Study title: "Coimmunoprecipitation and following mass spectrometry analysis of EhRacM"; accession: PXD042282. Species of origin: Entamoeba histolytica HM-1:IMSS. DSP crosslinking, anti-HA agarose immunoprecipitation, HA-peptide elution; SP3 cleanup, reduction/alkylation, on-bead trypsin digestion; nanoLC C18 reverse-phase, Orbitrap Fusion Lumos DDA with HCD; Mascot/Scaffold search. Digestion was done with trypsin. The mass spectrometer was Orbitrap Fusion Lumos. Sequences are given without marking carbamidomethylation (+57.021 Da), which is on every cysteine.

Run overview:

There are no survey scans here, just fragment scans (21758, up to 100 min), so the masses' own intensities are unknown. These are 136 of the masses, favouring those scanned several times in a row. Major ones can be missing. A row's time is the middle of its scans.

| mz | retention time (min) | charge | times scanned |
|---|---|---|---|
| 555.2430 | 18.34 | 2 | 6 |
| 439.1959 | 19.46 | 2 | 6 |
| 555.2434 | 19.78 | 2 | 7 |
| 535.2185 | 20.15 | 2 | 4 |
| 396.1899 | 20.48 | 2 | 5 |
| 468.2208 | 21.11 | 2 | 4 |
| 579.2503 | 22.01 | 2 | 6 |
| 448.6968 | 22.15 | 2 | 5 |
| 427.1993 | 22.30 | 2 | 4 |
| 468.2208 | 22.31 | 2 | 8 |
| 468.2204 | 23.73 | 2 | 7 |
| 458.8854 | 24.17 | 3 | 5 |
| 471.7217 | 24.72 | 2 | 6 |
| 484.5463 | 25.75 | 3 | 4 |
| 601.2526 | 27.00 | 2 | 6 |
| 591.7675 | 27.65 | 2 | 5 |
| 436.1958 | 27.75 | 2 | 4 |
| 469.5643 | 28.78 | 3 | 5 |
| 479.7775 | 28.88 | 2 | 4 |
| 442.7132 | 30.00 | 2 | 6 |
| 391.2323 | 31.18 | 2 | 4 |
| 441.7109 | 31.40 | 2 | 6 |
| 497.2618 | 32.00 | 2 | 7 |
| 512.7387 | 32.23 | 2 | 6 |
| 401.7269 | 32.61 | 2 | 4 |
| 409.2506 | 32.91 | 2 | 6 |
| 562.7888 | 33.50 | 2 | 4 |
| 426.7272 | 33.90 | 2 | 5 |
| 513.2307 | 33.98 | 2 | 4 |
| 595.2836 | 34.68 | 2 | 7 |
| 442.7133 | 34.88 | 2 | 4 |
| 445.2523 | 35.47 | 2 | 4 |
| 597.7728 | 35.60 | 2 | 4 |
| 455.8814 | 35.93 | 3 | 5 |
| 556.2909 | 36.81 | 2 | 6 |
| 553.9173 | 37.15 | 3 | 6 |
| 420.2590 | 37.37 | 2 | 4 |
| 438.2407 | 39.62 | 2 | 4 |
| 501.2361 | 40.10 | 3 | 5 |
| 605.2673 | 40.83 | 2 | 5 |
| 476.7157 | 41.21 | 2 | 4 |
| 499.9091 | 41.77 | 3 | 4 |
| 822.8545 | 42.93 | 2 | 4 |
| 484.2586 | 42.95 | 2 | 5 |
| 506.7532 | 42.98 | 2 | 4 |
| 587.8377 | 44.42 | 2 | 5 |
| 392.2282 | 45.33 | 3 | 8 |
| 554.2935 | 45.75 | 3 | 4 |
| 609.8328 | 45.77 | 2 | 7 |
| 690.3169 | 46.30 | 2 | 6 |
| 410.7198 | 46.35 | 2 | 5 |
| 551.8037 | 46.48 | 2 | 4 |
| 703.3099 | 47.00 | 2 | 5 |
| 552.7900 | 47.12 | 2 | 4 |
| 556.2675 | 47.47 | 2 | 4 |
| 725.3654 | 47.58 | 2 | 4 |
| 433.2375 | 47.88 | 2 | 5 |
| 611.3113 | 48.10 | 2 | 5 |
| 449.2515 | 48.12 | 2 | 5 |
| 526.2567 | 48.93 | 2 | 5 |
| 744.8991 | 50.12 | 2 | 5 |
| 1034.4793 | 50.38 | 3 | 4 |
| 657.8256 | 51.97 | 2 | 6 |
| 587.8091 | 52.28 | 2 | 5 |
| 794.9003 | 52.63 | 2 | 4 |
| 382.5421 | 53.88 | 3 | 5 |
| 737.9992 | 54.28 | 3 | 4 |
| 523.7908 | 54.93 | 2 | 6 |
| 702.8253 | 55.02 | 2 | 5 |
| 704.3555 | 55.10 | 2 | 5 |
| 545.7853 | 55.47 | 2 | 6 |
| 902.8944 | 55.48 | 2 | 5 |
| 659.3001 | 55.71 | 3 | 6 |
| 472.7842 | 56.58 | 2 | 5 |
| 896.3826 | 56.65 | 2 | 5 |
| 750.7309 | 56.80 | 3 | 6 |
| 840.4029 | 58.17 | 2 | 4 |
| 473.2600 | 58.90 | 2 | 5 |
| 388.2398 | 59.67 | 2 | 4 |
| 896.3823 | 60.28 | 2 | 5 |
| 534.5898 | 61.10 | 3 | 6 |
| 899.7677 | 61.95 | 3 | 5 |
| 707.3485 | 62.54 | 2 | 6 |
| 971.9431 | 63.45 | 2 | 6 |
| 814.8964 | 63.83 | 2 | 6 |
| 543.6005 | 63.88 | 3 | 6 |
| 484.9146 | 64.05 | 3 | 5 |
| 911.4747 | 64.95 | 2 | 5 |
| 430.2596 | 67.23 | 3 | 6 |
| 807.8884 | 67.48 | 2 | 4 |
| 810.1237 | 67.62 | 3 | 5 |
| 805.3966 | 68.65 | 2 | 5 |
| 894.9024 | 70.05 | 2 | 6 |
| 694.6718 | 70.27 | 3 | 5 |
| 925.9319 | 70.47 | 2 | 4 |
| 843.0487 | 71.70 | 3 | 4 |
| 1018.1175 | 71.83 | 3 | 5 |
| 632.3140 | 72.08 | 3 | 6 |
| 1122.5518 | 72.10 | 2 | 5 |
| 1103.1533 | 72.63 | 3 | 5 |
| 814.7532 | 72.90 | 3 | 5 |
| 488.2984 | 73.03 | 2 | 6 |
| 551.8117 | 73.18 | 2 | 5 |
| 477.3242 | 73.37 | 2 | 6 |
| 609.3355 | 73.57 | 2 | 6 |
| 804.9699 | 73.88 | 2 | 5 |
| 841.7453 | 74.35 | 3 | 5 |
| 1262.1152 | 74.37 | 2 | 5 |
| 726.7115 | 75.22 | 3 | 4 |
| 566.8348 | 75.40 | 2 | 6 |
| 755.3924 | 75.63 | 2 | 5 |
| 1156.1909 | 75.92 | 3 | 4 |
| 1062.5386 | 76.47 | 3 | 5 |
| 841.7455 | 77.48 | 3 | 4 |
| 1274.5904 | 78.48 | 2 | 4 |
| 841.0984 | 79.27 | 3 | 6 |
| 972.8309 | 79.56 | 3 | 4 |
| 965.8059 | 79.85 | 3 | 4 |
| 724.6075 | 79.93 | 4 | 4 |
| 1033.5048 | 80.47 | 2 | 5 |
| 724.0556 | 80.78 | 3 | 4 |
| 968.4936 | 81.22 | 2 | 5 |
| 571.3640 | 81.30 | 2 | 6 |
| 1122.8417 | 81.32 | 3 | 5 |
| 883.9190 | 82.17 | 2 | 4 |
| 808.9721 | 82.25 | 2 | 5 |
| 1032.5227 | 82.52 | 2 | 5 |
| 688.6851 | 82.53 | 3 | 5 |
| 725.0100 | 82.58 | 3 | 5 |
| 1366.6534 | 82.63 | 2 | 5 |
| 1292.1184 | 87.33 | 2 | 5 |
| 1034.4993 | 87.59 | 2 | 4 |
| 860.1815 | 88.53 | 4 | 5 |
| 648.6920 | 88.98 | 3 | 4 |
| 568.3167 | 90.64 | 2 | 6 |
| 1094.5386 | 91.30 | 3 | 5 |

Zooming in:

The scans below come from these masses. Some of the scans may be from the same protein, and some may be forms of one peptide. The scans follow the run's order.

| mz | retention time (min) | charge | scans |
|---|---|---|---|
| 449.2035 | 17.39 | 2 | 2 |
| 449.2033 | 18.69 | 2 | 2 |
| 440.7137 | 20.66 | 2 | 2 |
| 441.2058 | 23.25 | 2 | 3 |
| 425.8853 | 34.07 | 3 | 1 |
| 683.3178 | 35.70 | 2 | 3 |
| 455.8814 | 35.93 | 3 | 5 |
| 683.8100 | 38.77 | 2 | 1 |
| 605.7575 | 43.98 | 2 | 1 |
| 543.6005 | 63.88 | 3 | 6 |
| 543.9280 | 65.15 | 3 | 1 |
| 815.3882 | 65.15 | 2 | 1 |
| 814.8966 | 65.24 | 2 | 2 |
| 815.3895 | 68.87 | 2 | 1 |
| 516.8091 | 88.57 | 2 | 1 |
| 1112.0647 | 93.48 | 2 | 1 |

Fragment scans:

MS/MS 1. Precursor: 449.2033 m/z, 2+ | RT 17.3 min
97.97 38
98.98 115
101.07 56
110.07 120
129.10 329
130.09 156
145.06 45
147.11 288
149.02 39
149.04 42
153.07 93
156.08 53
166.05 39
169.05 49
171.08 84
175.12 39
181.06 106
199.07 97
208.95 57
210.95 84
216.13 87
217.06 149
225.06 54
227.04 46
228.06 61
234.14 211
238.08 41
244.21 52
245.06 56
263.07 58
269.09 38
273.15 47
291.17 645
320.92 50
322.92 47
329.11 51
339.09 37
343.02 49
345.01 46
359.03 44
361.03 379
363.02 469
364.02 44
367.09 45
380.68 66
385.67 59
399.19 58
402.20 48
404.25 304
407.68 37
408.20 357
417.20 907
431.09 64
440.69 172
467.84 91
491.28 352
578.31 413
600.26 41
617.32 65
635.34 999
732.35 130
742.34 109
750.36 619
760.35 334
Putative peptide: M[+15.9949]N[+0.9840]GSSLGSK [firm, 99%]
Source protein: Grainin 2 (EHI_167310, A0A8U0WPU5)
Fragment annotation: 129.10 [y1-H2O], 130.09 [y1-NH3], 145.06 [int(GS)], 147.11 [y1], 199.07 [b2-CH4SO], 216.13 [y2-H2O], 234.14 [y2], 245.06 [b2-H2O], 263.07 [b2], 273.15 [y3-H2O], 291.17 [y3], 404.25 [y4], 417.20 [precursor-CH4SO^2], 440.69 [precursor-NH3^2], 491.28 [y5], 578.31 [y6], 600.26 [b7-CH4SO], 617.32 [y7-H2O], 635.34 [y7], 732.35 [y8-H2O], 750.36 [y8]

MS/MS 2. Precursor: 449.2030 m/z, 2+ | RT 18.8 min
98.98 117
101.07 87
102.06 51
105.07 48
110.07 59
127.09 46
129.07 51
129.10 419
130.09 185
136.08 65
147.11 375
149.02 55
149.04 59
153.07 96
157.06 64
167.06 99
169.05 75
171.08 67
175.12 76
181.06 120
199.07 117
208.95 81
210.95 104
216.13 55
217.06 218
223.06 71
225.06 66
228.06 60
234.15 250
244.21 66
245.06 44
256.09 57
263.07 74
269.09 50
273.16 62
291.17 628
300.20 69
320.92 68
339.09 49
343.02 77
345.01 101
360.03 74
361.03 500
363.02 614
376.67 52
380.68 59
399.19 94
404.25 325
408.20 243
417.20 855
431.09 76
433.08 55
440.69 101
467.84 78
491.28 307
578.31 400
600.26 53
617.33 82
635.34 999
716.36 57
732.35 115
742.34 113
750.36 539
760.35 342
Same precursor as scan 1, but 2 min later. Shared peaks include scan 1's y1, y2, y3, y4, y5, y6, y7 and y8.
Putative peptide: M[+15.9949]N[+0.9840]GSSLGSK [firm, 99%]
Source protein: Grainin 2 (EHI_167310, A0A8U0WPU5)
Fragment annotation: 129.10 [y1-H2O], 130.09 [y1-NH3], 147.11 [y1], 199.07 [b2-CH4SO], 216.13 [y2-H2O], 234.15 [y2], 245.06 [b2-H2O], 256.09 [b3-CH4SO], 263.07 [b2], 273.16 [y3-H2O], 291.17 [y3], 404.25 [y4], 417.20 [precursor-CH4SO^2], 440.69 [precursor-NH3^2], 491.28 [y5], 578.31 [y6], 600.26 [b7-CH4SO], 617.33 [y7-H2O], 635.34 [y7], 732.35 [y8-H2O], 750.36 [y8]

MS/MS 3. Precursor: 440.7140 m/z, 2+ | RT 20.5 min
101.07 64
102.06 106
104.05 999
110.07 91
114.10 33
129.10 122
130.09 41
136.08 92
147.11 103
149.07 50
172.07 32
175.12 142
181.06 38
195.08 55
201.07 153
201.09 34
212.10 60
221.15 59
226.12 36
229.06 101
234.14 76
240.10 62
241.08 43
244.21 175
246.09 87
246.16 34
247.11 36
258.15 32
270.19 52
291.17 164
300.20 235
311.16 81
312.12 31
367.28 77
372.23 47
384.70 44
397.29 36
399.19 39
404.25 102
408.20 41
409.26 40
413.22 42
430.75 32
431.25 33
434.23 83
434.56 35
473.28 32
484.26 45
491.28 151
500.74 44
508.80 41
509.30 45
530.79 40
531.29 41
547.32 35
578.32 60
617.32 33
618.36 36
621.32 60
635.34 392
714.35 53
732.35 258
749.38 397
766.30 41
Compared with scan 2, the neutral mass is about 16.98 Da lighter. Shared peaks include that scan's y1, y2, y3, y4, y5, y6 and y7. Shifted by that mass: that scan's b2 to 246.09.
Putative peptide: MNGSSLGSK [firm, 99%]
Source protein: Grainin 2 (EHI_167310, A0A8U0WPU5)
Fragment annotation: 104.05 [Imm-M], 129.10 [y1-H2O], 130.09 [y1-NH3], 147.11 [y1], 172.07 [int(NG)], 229.06 [b2-NH3], 234.14 [y2], 246.09 [b2], 258.15 [int(SLG)], 291.17 [y3], 404.25 [y4], 473.28 [y5-H2O], 491.28 [y5], 578.32 [y6], 617.32 [y7-H2O], 635.34 [y7], 732.35 [y8-NH3], 749.38 [y8]

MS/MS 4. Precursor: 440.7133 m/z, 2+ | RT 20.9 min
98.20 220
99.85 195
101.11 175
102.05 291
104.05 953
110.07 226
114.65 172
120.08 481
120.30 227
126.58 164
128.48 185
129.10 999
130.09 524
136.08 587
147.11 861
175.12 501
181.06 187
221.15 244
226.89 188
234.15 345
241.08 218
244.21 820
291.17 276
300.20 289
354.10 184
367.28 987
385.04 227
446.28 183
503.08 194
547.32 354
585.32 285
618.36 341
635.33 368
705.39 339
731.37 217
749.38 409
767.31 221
The same precursor as scan 3 and at about the same time. Recurring here: that scan's y1, y2, y3, y7 and y8.
Putative peptide: MNGSSLGSK [firm, 99%]
Source protein: Grainin 2 (EHI_167310, A0A8U0WPU5)
Fragment annotation: 101.11 [Imm-K], 104.05 [Imm-M], 129.10 [y1-H2O], 130.09 [y1-NH3], 147.11 [y1], 234.15 [y2], 291.17 [y3], 635.33 [y7], 731.37 [y8-H2O], 749.38 [y8]

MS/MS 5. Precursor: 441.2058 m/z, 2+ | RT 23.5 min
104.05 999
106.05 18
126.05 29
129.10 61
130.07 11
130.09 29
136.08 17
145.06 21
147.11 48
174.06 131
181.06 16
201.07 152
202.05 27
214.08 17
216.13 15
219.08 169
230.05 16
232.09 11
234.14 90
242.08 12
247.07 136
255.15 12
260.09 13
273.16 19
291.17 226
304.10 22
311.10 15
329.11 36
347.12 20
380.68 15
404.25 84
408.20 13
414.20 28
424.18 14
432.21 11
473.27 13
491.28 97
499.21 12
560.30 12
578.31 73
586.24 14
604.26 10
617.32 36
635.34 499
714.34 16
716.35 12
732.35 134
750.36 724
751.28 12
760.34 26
Compared with scan 3, the neutral mass is about 0.98 Da heavier. Recurring here: that scan's y1, y2, y3, y4, y5, y6 and y7. Moved by the same mass: scan 3's b2 to 247.07, y8 to 750.36.
Putative peptide: MN[+0.9840]GSSLGSK [firm, 99%]
Source protein: Grainin 2 (EHI_167310, A0A8U0WPU5)
Fragment annotation: 104.05 [Imm-M], 129.10 [y1-H2O], 130.09 [y1-NH3], 145.06 [int(GS)], 147.11 [y1], 214.08 [int(GSS-H2O)], 216.13 [y2-H2O], 219.08 [a2], 230.05 [b2-NH3], 232.09 [int(GSS)], 234.14 [y2], 242.08 [int(N[+0.9840]GS-H2O)], 247.07 [b2], 260.09 [int(N[+0.9840]GS)], 273.16 [y3-H2O], 291.17 [y3], 304.10 [b3], 347.12 [int(N[+0.9840]GSS)], 404.25 [y4], 473.27 [y5-H2O], 491.28 [y5], 560.30 [y6-H2O], 578.31 [y6], 617.32 [y7-H2O], 635.34 [y7], 732.35 [y8-H2O], 750.36 [y8]

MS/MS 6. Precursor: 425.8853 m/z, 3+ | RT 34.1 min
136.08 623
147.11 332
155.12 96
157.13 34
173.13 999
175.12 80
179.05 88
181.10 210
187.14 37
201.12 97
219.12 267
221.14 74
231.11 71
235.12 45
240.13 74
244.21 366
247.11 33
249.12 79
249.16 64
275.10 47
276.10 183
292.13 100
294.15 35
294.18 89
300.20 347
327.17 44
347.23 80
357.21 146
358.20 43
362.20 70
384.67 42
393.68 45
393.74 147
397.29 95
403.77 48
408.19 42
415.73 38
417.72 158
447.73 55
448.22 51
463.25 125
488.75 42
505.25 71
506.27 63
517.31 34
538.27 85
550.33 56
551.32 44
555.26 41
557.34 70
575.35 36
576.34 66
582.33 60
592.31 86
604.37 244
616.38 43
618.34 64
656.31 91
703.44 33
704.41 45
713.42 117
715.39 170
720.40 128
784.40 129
Putative peptide: SIYQKTFNM[+15.9949]K [firm, 99%]
Source protein: Grainin 2 (EHI_167310, A0A8U0WPU5)
Fragment annotation: 136.08 [Imm-Y], 147.11 [y1], 173.13 [a2], 201.12 [b2], 294.15 [y2], 408.19 [y3], 447.73 [y7-H2O^2], 448.22 [y7-NH3^2], 506.27 [y8-CH4SO^2], 538.27 [y8^2], 555.26 [y4], 592.31 [y5-CH4SO], 656.31 [y5], 720.40 [y6-CH4SO], 784.40 [y6]

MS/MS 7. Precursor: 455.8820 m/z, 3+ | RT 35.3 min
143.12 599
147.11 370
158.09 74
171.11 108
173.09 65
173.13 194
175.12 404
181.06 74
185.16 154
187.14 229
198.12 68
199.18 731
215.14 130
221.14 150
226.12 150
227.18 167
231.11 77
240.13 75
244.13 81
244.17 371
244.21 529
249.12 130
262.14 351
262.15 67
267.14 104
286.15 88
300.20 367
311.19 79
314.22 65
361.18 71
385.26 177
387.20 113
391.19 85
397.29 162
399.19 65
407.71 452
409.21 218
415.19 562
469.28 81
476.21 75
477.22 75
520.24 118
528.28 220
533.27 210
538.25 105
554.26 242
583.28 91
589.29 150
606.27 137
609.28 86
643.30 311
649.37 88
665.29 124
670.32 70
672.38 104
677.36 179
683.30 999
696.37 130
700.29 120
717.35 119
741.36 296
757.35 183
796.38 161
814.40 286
Putative peptide: REEIDNAEFDK [firm, 99%]
Source protein: Grainin 2 (EHI_167310, A0A8U0WPU5)
Fragment annotation: 147.11 [y1], 244.13 [y2-H2O], 262.14 [y2], 286.15 [b2], 387.20 [a3], 391.19 [y3-H2O], 409.21 [y3], 415.19 [b3], 520.24 [y4-H2O], 528.28 [b4], 538.25 [y4], 609.28 [y5], 643.30 [b5], 757.35 [b6]

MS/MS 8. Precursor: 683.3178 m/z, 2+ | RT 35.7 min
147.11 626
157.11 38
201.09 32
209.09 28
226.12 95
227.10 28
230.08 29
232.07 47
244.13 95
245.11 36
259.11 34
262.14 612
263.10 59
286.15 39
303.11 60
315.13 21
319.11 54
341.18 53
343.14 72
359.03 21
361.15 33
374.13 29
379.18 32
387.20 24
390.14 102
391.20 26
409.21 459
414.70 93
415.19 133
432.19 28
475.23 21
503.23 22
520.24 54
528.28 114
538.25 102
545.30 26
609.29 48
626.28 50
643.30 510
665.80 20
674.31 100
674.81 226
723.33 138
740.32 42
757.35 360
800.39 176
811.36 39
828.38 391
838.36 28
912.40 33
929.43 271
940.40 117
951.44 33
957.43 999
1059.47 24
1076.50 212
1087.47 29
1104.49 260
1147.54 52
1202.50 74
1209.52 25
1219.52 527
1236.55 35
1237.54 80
The same neutral mass as scan 7, at another charge and at about the same time. The peaks in common include scan 7's b4, b5, b6, y1, y2, y3, y4 and y5.
Putative peptide: REEIDNAEFDK [firm, 99%]
Source protein: Grainin 2 (EHI_167310, A0A8U0WPU5)
Fragment annotation: 147.11 [y1], 201.09 [int(AE)], 230.08 [int(DN)], 244.13 [y2-H2O], 245.11 [y2-NH3], 262.14 [y2], 263.10 [int(FD)], 286.15 [b2], 315.13 [int(NAE)], 379.18 [b6^2], 387.20 [a3], 391.20 [y3-H2O], 409.21 [y3], 414.70 [b7^2], 415.19 [b3], 520.24 [y4-H2O], 528.28 [b4], 538.25 [y4], 609.29 [y5], 626.28 [b5-NH3], 643.30 [b5], 674.31 [precursor-H2O^2], 674.81 [precursor-NH3^2], 723.33 [y6], 740.32 [b6-NH3], 757.35 [b6], 800.39 [a7], 811.36 [b7-NH3], 828.38 [b7], 838.36 [y7], 929.43 [a8], 940.40 [b8-NH3], 951.44 [y8], 957.43 [b8], 1076.50 [a9], 1087.47 [b9-NH3], 1104.49 [b9], 1202.50 [b10-NH3], 1209.52 [y10], 1219.52 [b10]

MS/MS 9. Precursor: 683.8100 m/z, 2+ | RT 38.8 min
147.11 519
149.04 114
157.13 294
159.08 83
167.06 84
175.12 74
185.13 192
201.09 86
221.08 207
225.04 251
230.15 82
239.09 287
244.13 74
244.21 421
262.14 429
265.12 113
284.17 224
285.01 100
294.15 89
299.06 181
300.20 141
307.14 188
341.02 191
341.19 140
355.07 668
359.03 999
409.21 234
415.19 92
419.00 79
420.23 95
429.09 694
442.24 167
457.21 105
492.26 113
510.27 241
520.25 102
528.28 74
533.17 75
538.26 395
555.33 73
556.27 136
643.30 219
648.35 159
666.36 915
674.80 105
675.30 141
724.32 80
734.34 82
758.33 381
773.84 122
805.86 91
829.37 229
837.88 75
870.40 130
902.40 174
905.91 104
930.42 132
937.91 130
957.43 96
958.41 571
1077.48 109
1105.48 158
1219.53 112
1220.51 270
Compared with scan 7, this peptide measures about 0.98 Da heavier. Recurring here: that scan's b3, b4, b5, y1, y2 and y3. Shifted by that mass: scan 7's b6 to 758.33.
Putative peptide: REEIDN[+0.9840]AEFDK [firm, 99%]
Source protein: Grainin 2 (EHI_167310, A0A8U0WPU5)
Fragment annotation: 147.11 [y1], 244.13 [y2-H2O], 262.14 [y2], 409.21 [y3], 415.19 [b3], 510.27 [b4-H2O], 528.28 [b4], 643.30 [b5], 674.80 [precursor-H2O^2], 675.30 [precursor-NH3^2], 758.33 [b6], 829.37 [b7], 930.42 [a8], 958.41 [b8], 1077.48 [a9], 1105.48 [b9], 1220.51 [b10]

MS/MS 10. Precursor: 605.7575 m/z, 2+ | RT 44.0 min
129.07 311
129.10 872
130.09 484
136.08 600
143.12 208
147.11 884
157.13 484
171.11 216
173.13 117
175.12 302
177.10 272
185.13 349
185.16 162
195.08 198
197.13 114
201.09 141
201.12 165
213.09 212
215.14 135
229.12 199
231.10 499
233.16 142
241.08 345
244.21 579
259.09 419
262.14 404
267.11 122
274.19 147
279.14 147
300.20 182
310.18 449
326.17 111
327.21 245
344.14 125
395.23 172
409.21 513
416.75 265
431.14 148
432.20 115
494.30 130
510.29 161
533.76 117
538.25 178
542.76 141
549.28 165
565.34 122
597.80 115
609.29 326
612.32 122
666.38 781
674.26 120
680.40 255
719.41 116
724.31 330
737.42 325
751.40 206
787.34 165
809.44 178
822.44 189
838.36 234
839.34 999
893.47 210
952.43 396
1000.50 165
Relative to scan 9, the neutral mass is about 156.10 Da lighter. Shared peaks include scan 9's y1, y2 and y3. Shifted by that mass: that scan's b3 to 259.09 (b2 here).
Putative peptide: EEIDN[+0.9840]AEFDK [firm, 99%]
Source protein: Grainin 2 (EHI_167310, A0A8U0WPU5)
Fragment annotation: 129.10 [y1-H2O], 130.09 [y1-NH3], 147.11 [y1], 231.10 [a2], 241.08 [b2-H2O], 259.09 [b2], 262.14 [y2], 344.14 [int(IDN[+0.9840])], 409.21 [y3], 431.14 [int(DN[+0.9840]AE)], 538.25 [y4], 609.29 [y5], 724.31 [y6], 839.34 [y7], 952.43 [y8]

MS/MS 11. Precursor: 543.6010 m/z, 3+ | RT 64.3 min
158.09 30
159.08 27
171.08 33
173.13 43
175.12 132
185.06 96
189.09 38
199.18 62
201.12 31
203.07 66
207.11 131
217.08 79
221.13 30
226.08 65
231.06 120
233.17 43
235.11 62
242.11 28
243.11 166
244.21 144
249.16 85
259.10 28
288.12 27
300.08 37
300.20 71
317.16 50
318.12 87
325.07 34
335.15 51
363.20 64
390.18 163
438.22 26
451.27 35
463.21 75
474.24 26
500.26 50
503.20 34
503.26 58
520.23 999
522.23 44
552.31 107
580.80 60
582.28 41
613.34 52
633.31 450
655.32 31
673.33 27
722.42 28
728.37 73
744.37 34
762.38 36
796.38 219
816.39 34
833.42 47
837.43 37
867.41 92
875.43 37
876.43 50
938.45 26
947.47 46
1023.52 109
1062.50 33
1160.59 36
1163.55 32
Putative peptide: NQFISTAAYLGQCR [firm, 99%]
Source protein: Grainin 2 (EHI_167310, A0A8U0WPU5)
Fragment annotation: 158.09 [y1-NH3], 171.08 [int(ST-H2O)], 173.13 [int(IS-CO)], 175.12 [y1], 189.09 [int(ST)], 201.12 [int(IS)], 207.11 [int(AY-CO)], 226.08 [b2-NH3], 235.11 [int(AY)], 243.11 [b2], 317.16 [y5^2], 318.12 [y2-NH3], 335.15 [y2], 390.18 [b3], 463.21 [y3], 503.20 [y4-NH3], 503.26 [b4], 520.23 [y4], 633.31 [y5], 673.33 [b6-H2O], 744.37 [b7-H2O], 762.38 [b7], 796.38 [y6], 816.39 [b8-NH3], 833.42 [b8], 867.41 [y7], 938.45 [y8]
Further peaks fit a co-eluting peptide: DDSFTDAFDLHTSR/3 at m/z 542.91, with 231.06 [b2], 363.20 [y3], 500.26 [y4], 613.34 [y5], 728.37 [y6], 875.43 [y7]

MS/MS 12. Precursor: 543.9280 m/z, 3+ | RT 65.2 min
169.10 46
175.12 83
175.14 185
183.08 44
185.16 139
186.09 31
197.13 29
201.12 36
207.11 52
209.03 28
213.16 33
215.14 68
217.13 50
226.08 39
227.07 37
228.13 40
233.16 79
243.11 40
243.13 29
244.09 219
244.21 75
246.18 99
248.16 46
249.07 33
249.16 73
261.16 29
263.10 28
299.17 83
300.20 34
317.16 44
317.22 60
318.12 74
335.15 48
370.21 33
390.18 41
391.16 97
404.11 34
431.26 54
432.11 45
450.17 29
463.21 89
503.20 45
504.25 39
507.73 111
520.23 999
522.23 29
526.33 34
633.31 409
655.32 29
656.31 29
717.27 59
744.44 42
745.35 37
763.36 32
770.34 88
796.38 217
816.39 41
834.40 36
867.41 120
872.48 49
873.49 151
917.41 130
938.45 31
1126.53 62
Compared with scan 11, this peptide measures about 0.98 Da heavier. The peaks in common include that scan's y2, y3, y4, y5, y5^2, y6, y7 and y8. Shifted by that mass: that scan's b2 to 244.09, b3 to 391.16, b4 to 504.25, b7 to 763.36, b8 to 834.40.
Putative peptide: N[+0.9840]QFISTAAYLGQCR [good, 95%]
Source protein: Grainin 2 (EHI_167310, A0A8U0WPU5)
Fragment annotation: 175.12 [y1], 186.09 [int(GQ)], 201.12 [int(IS)], 226.08 [b2-H2O], 227.07 [b2-NH3], 233.16 [int(FI-CO)], 244.09 [b2], 261.16 [int(FI)], 299.17 [int(LGQ)], 317.16 [y5^2], 318.12 [y2-NH3], 335.15 [y2], 390.18 [y6-NH3^2], 391.16 [b3], 463.21 [y3], 503.20 [y4-NH3], 504.25 [b4], 520.23 [y4], 633.31 [y5], 745.35 [b7-H2O], 763.36 [b7], 796.38 [y6], 816.39 [b8-H2O], 834.40 [b8], 867.41 [y7], 938.45 [y8], 1126.53 [y10]

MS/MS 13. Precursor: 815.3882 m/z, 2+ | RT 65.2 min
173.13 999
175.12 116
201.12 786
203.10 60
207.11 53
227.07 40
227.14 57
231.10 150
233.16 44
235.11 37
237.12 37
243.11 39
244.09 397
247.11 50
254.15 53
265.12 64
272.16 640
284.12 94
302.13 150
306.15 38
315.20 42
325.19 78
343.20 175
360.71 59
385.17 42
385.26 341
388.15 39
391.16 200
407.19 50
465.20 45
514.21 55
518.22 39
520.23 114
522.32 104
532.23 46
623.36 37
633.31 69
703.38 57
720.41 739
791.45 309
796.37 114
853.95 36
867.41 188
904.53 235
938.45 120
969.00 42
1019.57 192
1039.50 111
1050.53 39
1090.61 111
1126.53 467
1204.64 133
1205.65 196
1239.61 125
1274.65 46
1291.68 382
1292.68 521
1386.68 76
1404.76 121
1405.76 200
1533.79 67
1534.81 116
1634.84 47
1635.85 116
The same neutral mass as scan 12, in a different charge state and at about the same time. The peaks in common include that scan's b3, y1, y4, y5, y6, y7, y8 and y10.
Putative peptide: N[+0.9840]QFISTAAYLGQCR [fair, 75%]; NQ[+0.9840]FISTAAYLGQCR [speculative, 20%]
Positional isomers that this scan does not fully resolve.
Source protein: Grainin 2 (EHI_167310, A0A8U0WPU5)
Fragment annotation, assuming the first: 175.12 [y1], 227.07 [b2-NH3], 244.09 [b2], 306.15 [int(AAY)], 391.16 [b3], 407.19 [int(TAAY)], 520.23 [y4], 633.31 [y5], 796.37 [y6], 867.41 [y7], 938.45 [y8], 1039.50 [y9], 1126.53 [y10], 1239.61 [y11], 1386.68 [y12]

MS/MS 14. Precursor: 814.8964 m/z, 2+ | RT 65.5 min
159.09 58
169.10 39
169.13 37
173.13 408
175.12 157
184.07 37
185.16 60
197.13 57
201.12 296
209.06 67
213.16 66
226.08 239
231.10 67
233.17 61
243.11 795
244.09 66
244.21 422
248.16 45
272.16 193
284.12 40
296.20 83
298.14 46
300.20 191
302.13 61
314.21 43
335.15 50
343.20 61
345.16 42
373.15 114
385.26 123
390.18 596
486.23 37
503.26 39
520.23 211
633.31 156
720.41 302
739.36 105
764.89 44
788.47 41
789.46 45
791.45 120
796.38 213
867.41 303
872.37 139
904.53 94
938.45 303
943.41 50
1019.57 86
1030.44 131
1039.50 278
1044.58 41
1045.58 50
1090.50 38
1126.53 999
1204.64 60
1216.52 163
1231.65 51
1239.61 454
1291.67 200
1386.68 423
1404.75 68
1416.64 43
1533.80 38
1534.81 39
The same neutral mass as scan 11, at another charge. The peaks in common include scan 11's b4, y1, y2, y4, y5, y6, y7 and y8.
Putative peptide: NQFISTAAYLGQCR [firm, 99%]
Source protein: Grainin 2 (EHI_167310, A0A8U0WPU5)
Fragment annotation: 175.12 [y1], 226.08 [b2-NH3], 243.11 [b2], 335.15 [y2], 373.15 [b3-NH3], 390.18 [b3], 486.23 [b4-NH3], 503.26 [b4], 520.23 [y4], 633.31 [y5], 796.38 [y6], 867.41 [y7], 938.45 [y8], 1039.50 [y9], 1126.53 [y10], 1239.61 [y11], 1386.68 [y12]
Further peaks fit a co-eluting peptide: SLAAYTEATEISNADLAPTHPIR/3 at m/z 814.42, with 201.12 [b2], 272.16 [b3], 343.20 [b4], 385.26 [y3], 720.41 [y6], 791.45 [y7], 904.53 [y8], 1019.57 [y9], 1204.64 [y11], 1291.67 [y12], 1404.75 [y13], 1533.80 [y14]

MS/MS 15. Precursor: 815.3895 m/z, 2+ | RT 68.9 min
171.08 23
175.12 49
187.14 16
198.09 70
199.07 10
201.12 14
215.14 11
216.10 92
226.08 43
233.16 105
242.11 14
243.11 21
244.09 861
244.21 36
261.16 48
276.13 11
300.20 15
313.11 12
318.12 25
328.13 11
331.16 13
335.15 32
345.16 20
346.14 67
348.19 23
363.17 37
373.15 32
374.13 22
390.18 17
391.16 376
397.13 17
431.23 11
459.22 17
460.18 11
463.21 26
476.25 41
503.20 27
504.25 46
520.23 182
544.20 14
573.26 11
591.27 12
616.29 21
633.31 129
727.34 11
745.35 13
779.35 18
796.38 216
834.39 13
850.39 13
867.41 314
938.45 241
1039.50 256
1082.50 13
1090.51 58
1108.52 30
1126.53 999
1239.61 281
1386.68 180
Same neutral mass as scan 12, in a different charge state, but 4 min later. The peaks in common include that scan's y2, y3, y4, y5, y6, y7, y8 and y10.
Putative peptide: N[+0.9840]QFISTAAYLGQCR [good, 95%]
Source protein: Grainin 2 (EHI_167310, A0A8U0WPU5)
Fragment annotation: 175.12 [y1], 201.12 [int(IS)], 216.10 [a2], 226.08 [b2-H2O], 233.16 [int(FI-CO)], 244.09 [b2], 261.16 [int(FI)], 276.13 [int(QF)], 318.12 [y2-NH3], 331.16 [int(STAA)], 335.15 [y2], 348.19 [int(FIS)], 363.17 [a3], 373.15 [b3-H2O], 374.13 [b3-NH3], 391.16 [b3], 463.21 [y3], 476.25 [a4], 503.20 [y4-NH3], 504.25 [b4], 520.23 [y4], 573.26 [b5-H2O], 591.27 [b5], 616.29 [y5-NH3], 633.31 [y5], 745.35 [b7-H2O], 779.35 [y6-NH3], 796.38 [y6], 834.39 [b8], 850.39 [y7-NH3], 867.41 [y7], 938.45 [y8], 1039.50 [y9], 1108.52 [y10-H2O], 1126.53 [y10], 1239.61 [y11], 1386.68 [y12]

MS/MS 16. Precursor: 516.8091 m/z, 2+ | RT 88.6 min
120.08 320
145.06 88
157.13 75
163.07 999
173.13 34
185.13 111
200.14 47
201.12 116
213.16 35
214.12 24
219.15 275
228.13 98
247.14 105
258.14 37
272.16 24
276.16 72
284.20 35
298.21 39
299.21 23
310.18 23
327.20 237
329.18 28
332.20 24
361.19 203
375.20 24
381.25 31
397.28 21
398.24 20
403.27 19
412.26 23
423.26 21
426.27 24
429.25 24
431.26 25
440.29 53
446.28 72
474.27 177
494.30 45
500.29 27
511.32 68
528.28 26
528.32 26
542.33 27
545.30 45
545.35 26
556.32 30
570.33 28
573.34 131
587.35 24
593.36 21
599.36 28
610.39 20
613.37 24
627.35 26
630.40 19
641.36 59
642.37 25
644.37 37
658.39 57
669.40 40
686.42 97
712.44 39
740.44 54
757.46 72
Putative peptide: FVNLVLALSG [firm, 99%]
Source protein: Grainin 2 (EHI_167310, A0A8U0WPU5)
Fragment annotation: 120.08 [Imm-F], 145.06 [y2-H2O], 157.13 [int(LA-CO)], 163.07 [y2], 173.13 [int(LS-CO)], 185.13 [int(LA)], 200.14 [int(NL-CO)], 201.12 [int(LS)], 213.16 [int(LV)], 214.12 [int(VN)], 219.15 [a2], 228.13 [int(NL)], 247.14 [b2], 258.14 [y3-H2O], 272.16 [int(ALS)], 276.16 [y3], 284.20 [int(VLA)], 298.21 [int(LAL)], 327.20 [int(VNL)], 329.18 [y4-H2O], 361.19 [b3], 397.28 [int(LVLA)], 426.27 [int(VNLV)], 440.29 [int(NLVL)], 446.28 [a4], 474.27 [b4], 545.35 [a5], 556.32 [b5-NH3], 573.34 [b5], 669.40 [b6-NH3], 686.42 [b6], 740.44 [b7-NH3], 757.46 [b7]

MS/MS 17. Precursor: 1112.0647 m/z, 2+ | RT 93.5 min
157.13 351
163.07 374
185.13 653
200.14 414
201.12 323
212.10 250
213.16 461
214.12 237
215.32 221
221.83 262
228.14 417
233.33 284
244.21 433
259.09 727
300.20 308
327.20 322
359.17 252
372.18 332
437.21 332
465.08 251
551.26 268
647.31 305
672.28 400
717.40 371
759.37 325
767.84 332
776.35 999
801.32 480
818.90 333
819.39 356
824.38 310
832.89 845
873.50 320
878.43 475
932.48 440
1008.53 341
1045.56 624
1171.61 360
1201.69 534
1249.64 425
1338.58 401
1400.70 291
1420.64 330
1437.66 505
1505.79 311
Putative peptide: EEIDNAEFDKFVNLVLALSG [good, 90%]
Source protein: Grainin 2 (EHI_167310, A0A8U0WPU5)
Fragment annotation: 163.07 [y2], 259.09 [b2], 327.20 [int(VNL)], 372.18 [b3], 672.28 [b6], 767.84 [b13-NH3^2], 776.35 [b13^2], 801.32 [b7], 824.38 [b14-NH3^2], 832.89 [b14^2], 1338.58 [b11], 1420.64 [b12-NH3], 1437.66 [b12]

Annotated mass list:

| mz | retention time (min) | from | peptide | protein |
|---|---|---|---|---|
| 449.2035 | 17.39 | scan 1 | M[+15.9949]N[+0.9840]GSSLGSK | Grainin 2 (A0A8U0WPU5) |
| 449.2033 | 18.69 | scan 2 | M[+15.9949]N[+0.9840]GSSLGSK | Grainin 2 (A0A8U0WPU5) |
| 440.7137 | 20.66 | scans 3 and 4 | MNGSSLGSK | Grainin 2 (A0A8U0WPU5) |
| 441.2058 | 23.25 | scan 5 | MN[+0.9840]GSSLGSK | Grainin 2 (A0A8U0WPU5) |
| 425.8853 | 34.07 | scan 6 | SIYQKTFNM[+15.9949]K | Grainin 2 (A0A8U0WPU5) |
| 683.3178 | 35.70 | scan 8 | REEIDNAEFDK | Grainin 2 (A0A8U0WPU5) |
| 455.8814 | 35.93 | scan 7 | REEIDNAEFDK | Grainin 2 (A0A8U0WPU5) |
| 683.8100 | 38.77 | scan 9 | REEIDN[+0.9840]AEFDK | Grainin 2 (A0A8U0WPU5) |
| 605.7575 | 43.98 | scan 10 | EEIDN[+0.9840]AEFDK | Grainin 2 (A0A8U0WPU5) |
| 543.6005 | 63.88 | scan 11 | NQFISTAAYLGQCR | Grainin 2 (A0A8U0WPU5) |
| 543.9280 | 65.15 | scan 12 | N[+0.9840]QFISTAAYLGQCR | Grainin 2 (A0A8U0WPU5) |
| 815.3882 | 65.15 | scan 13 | N[+0.9840]QFISTAAYLGQCR (site uncertain) | Grainin 2 (A0A8U0WPU5) |
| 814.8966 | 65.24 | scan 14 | NQFISTAAYLGQCR | Grainin 2 (A0A8U0WPU5) |
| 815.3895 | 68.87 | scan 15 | N[+0.9840]QFISTAAYLGQCR | Grainin 2 (A0A8U0WPU5) |
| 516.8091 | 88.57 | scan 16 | FVNLVLALSG | Grainin 2 (A0A8U0WPU5) |
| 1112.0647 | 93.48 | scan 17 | EEIDNAEFDKFVNLVLALSG | Grainin 2 (A0A8U0WPU5) |

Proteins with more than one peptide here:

- Scans 1, 2, 3, 4, 5, 6, 7, 8, 9, 10, 11, 12, 13, 14, 15, 16 and 17: 7 peptides of Grainin 2 (EHI_167310, A0A8U0WPU5). These scans cover residues 156-164 and 169-213 of its 213 residues.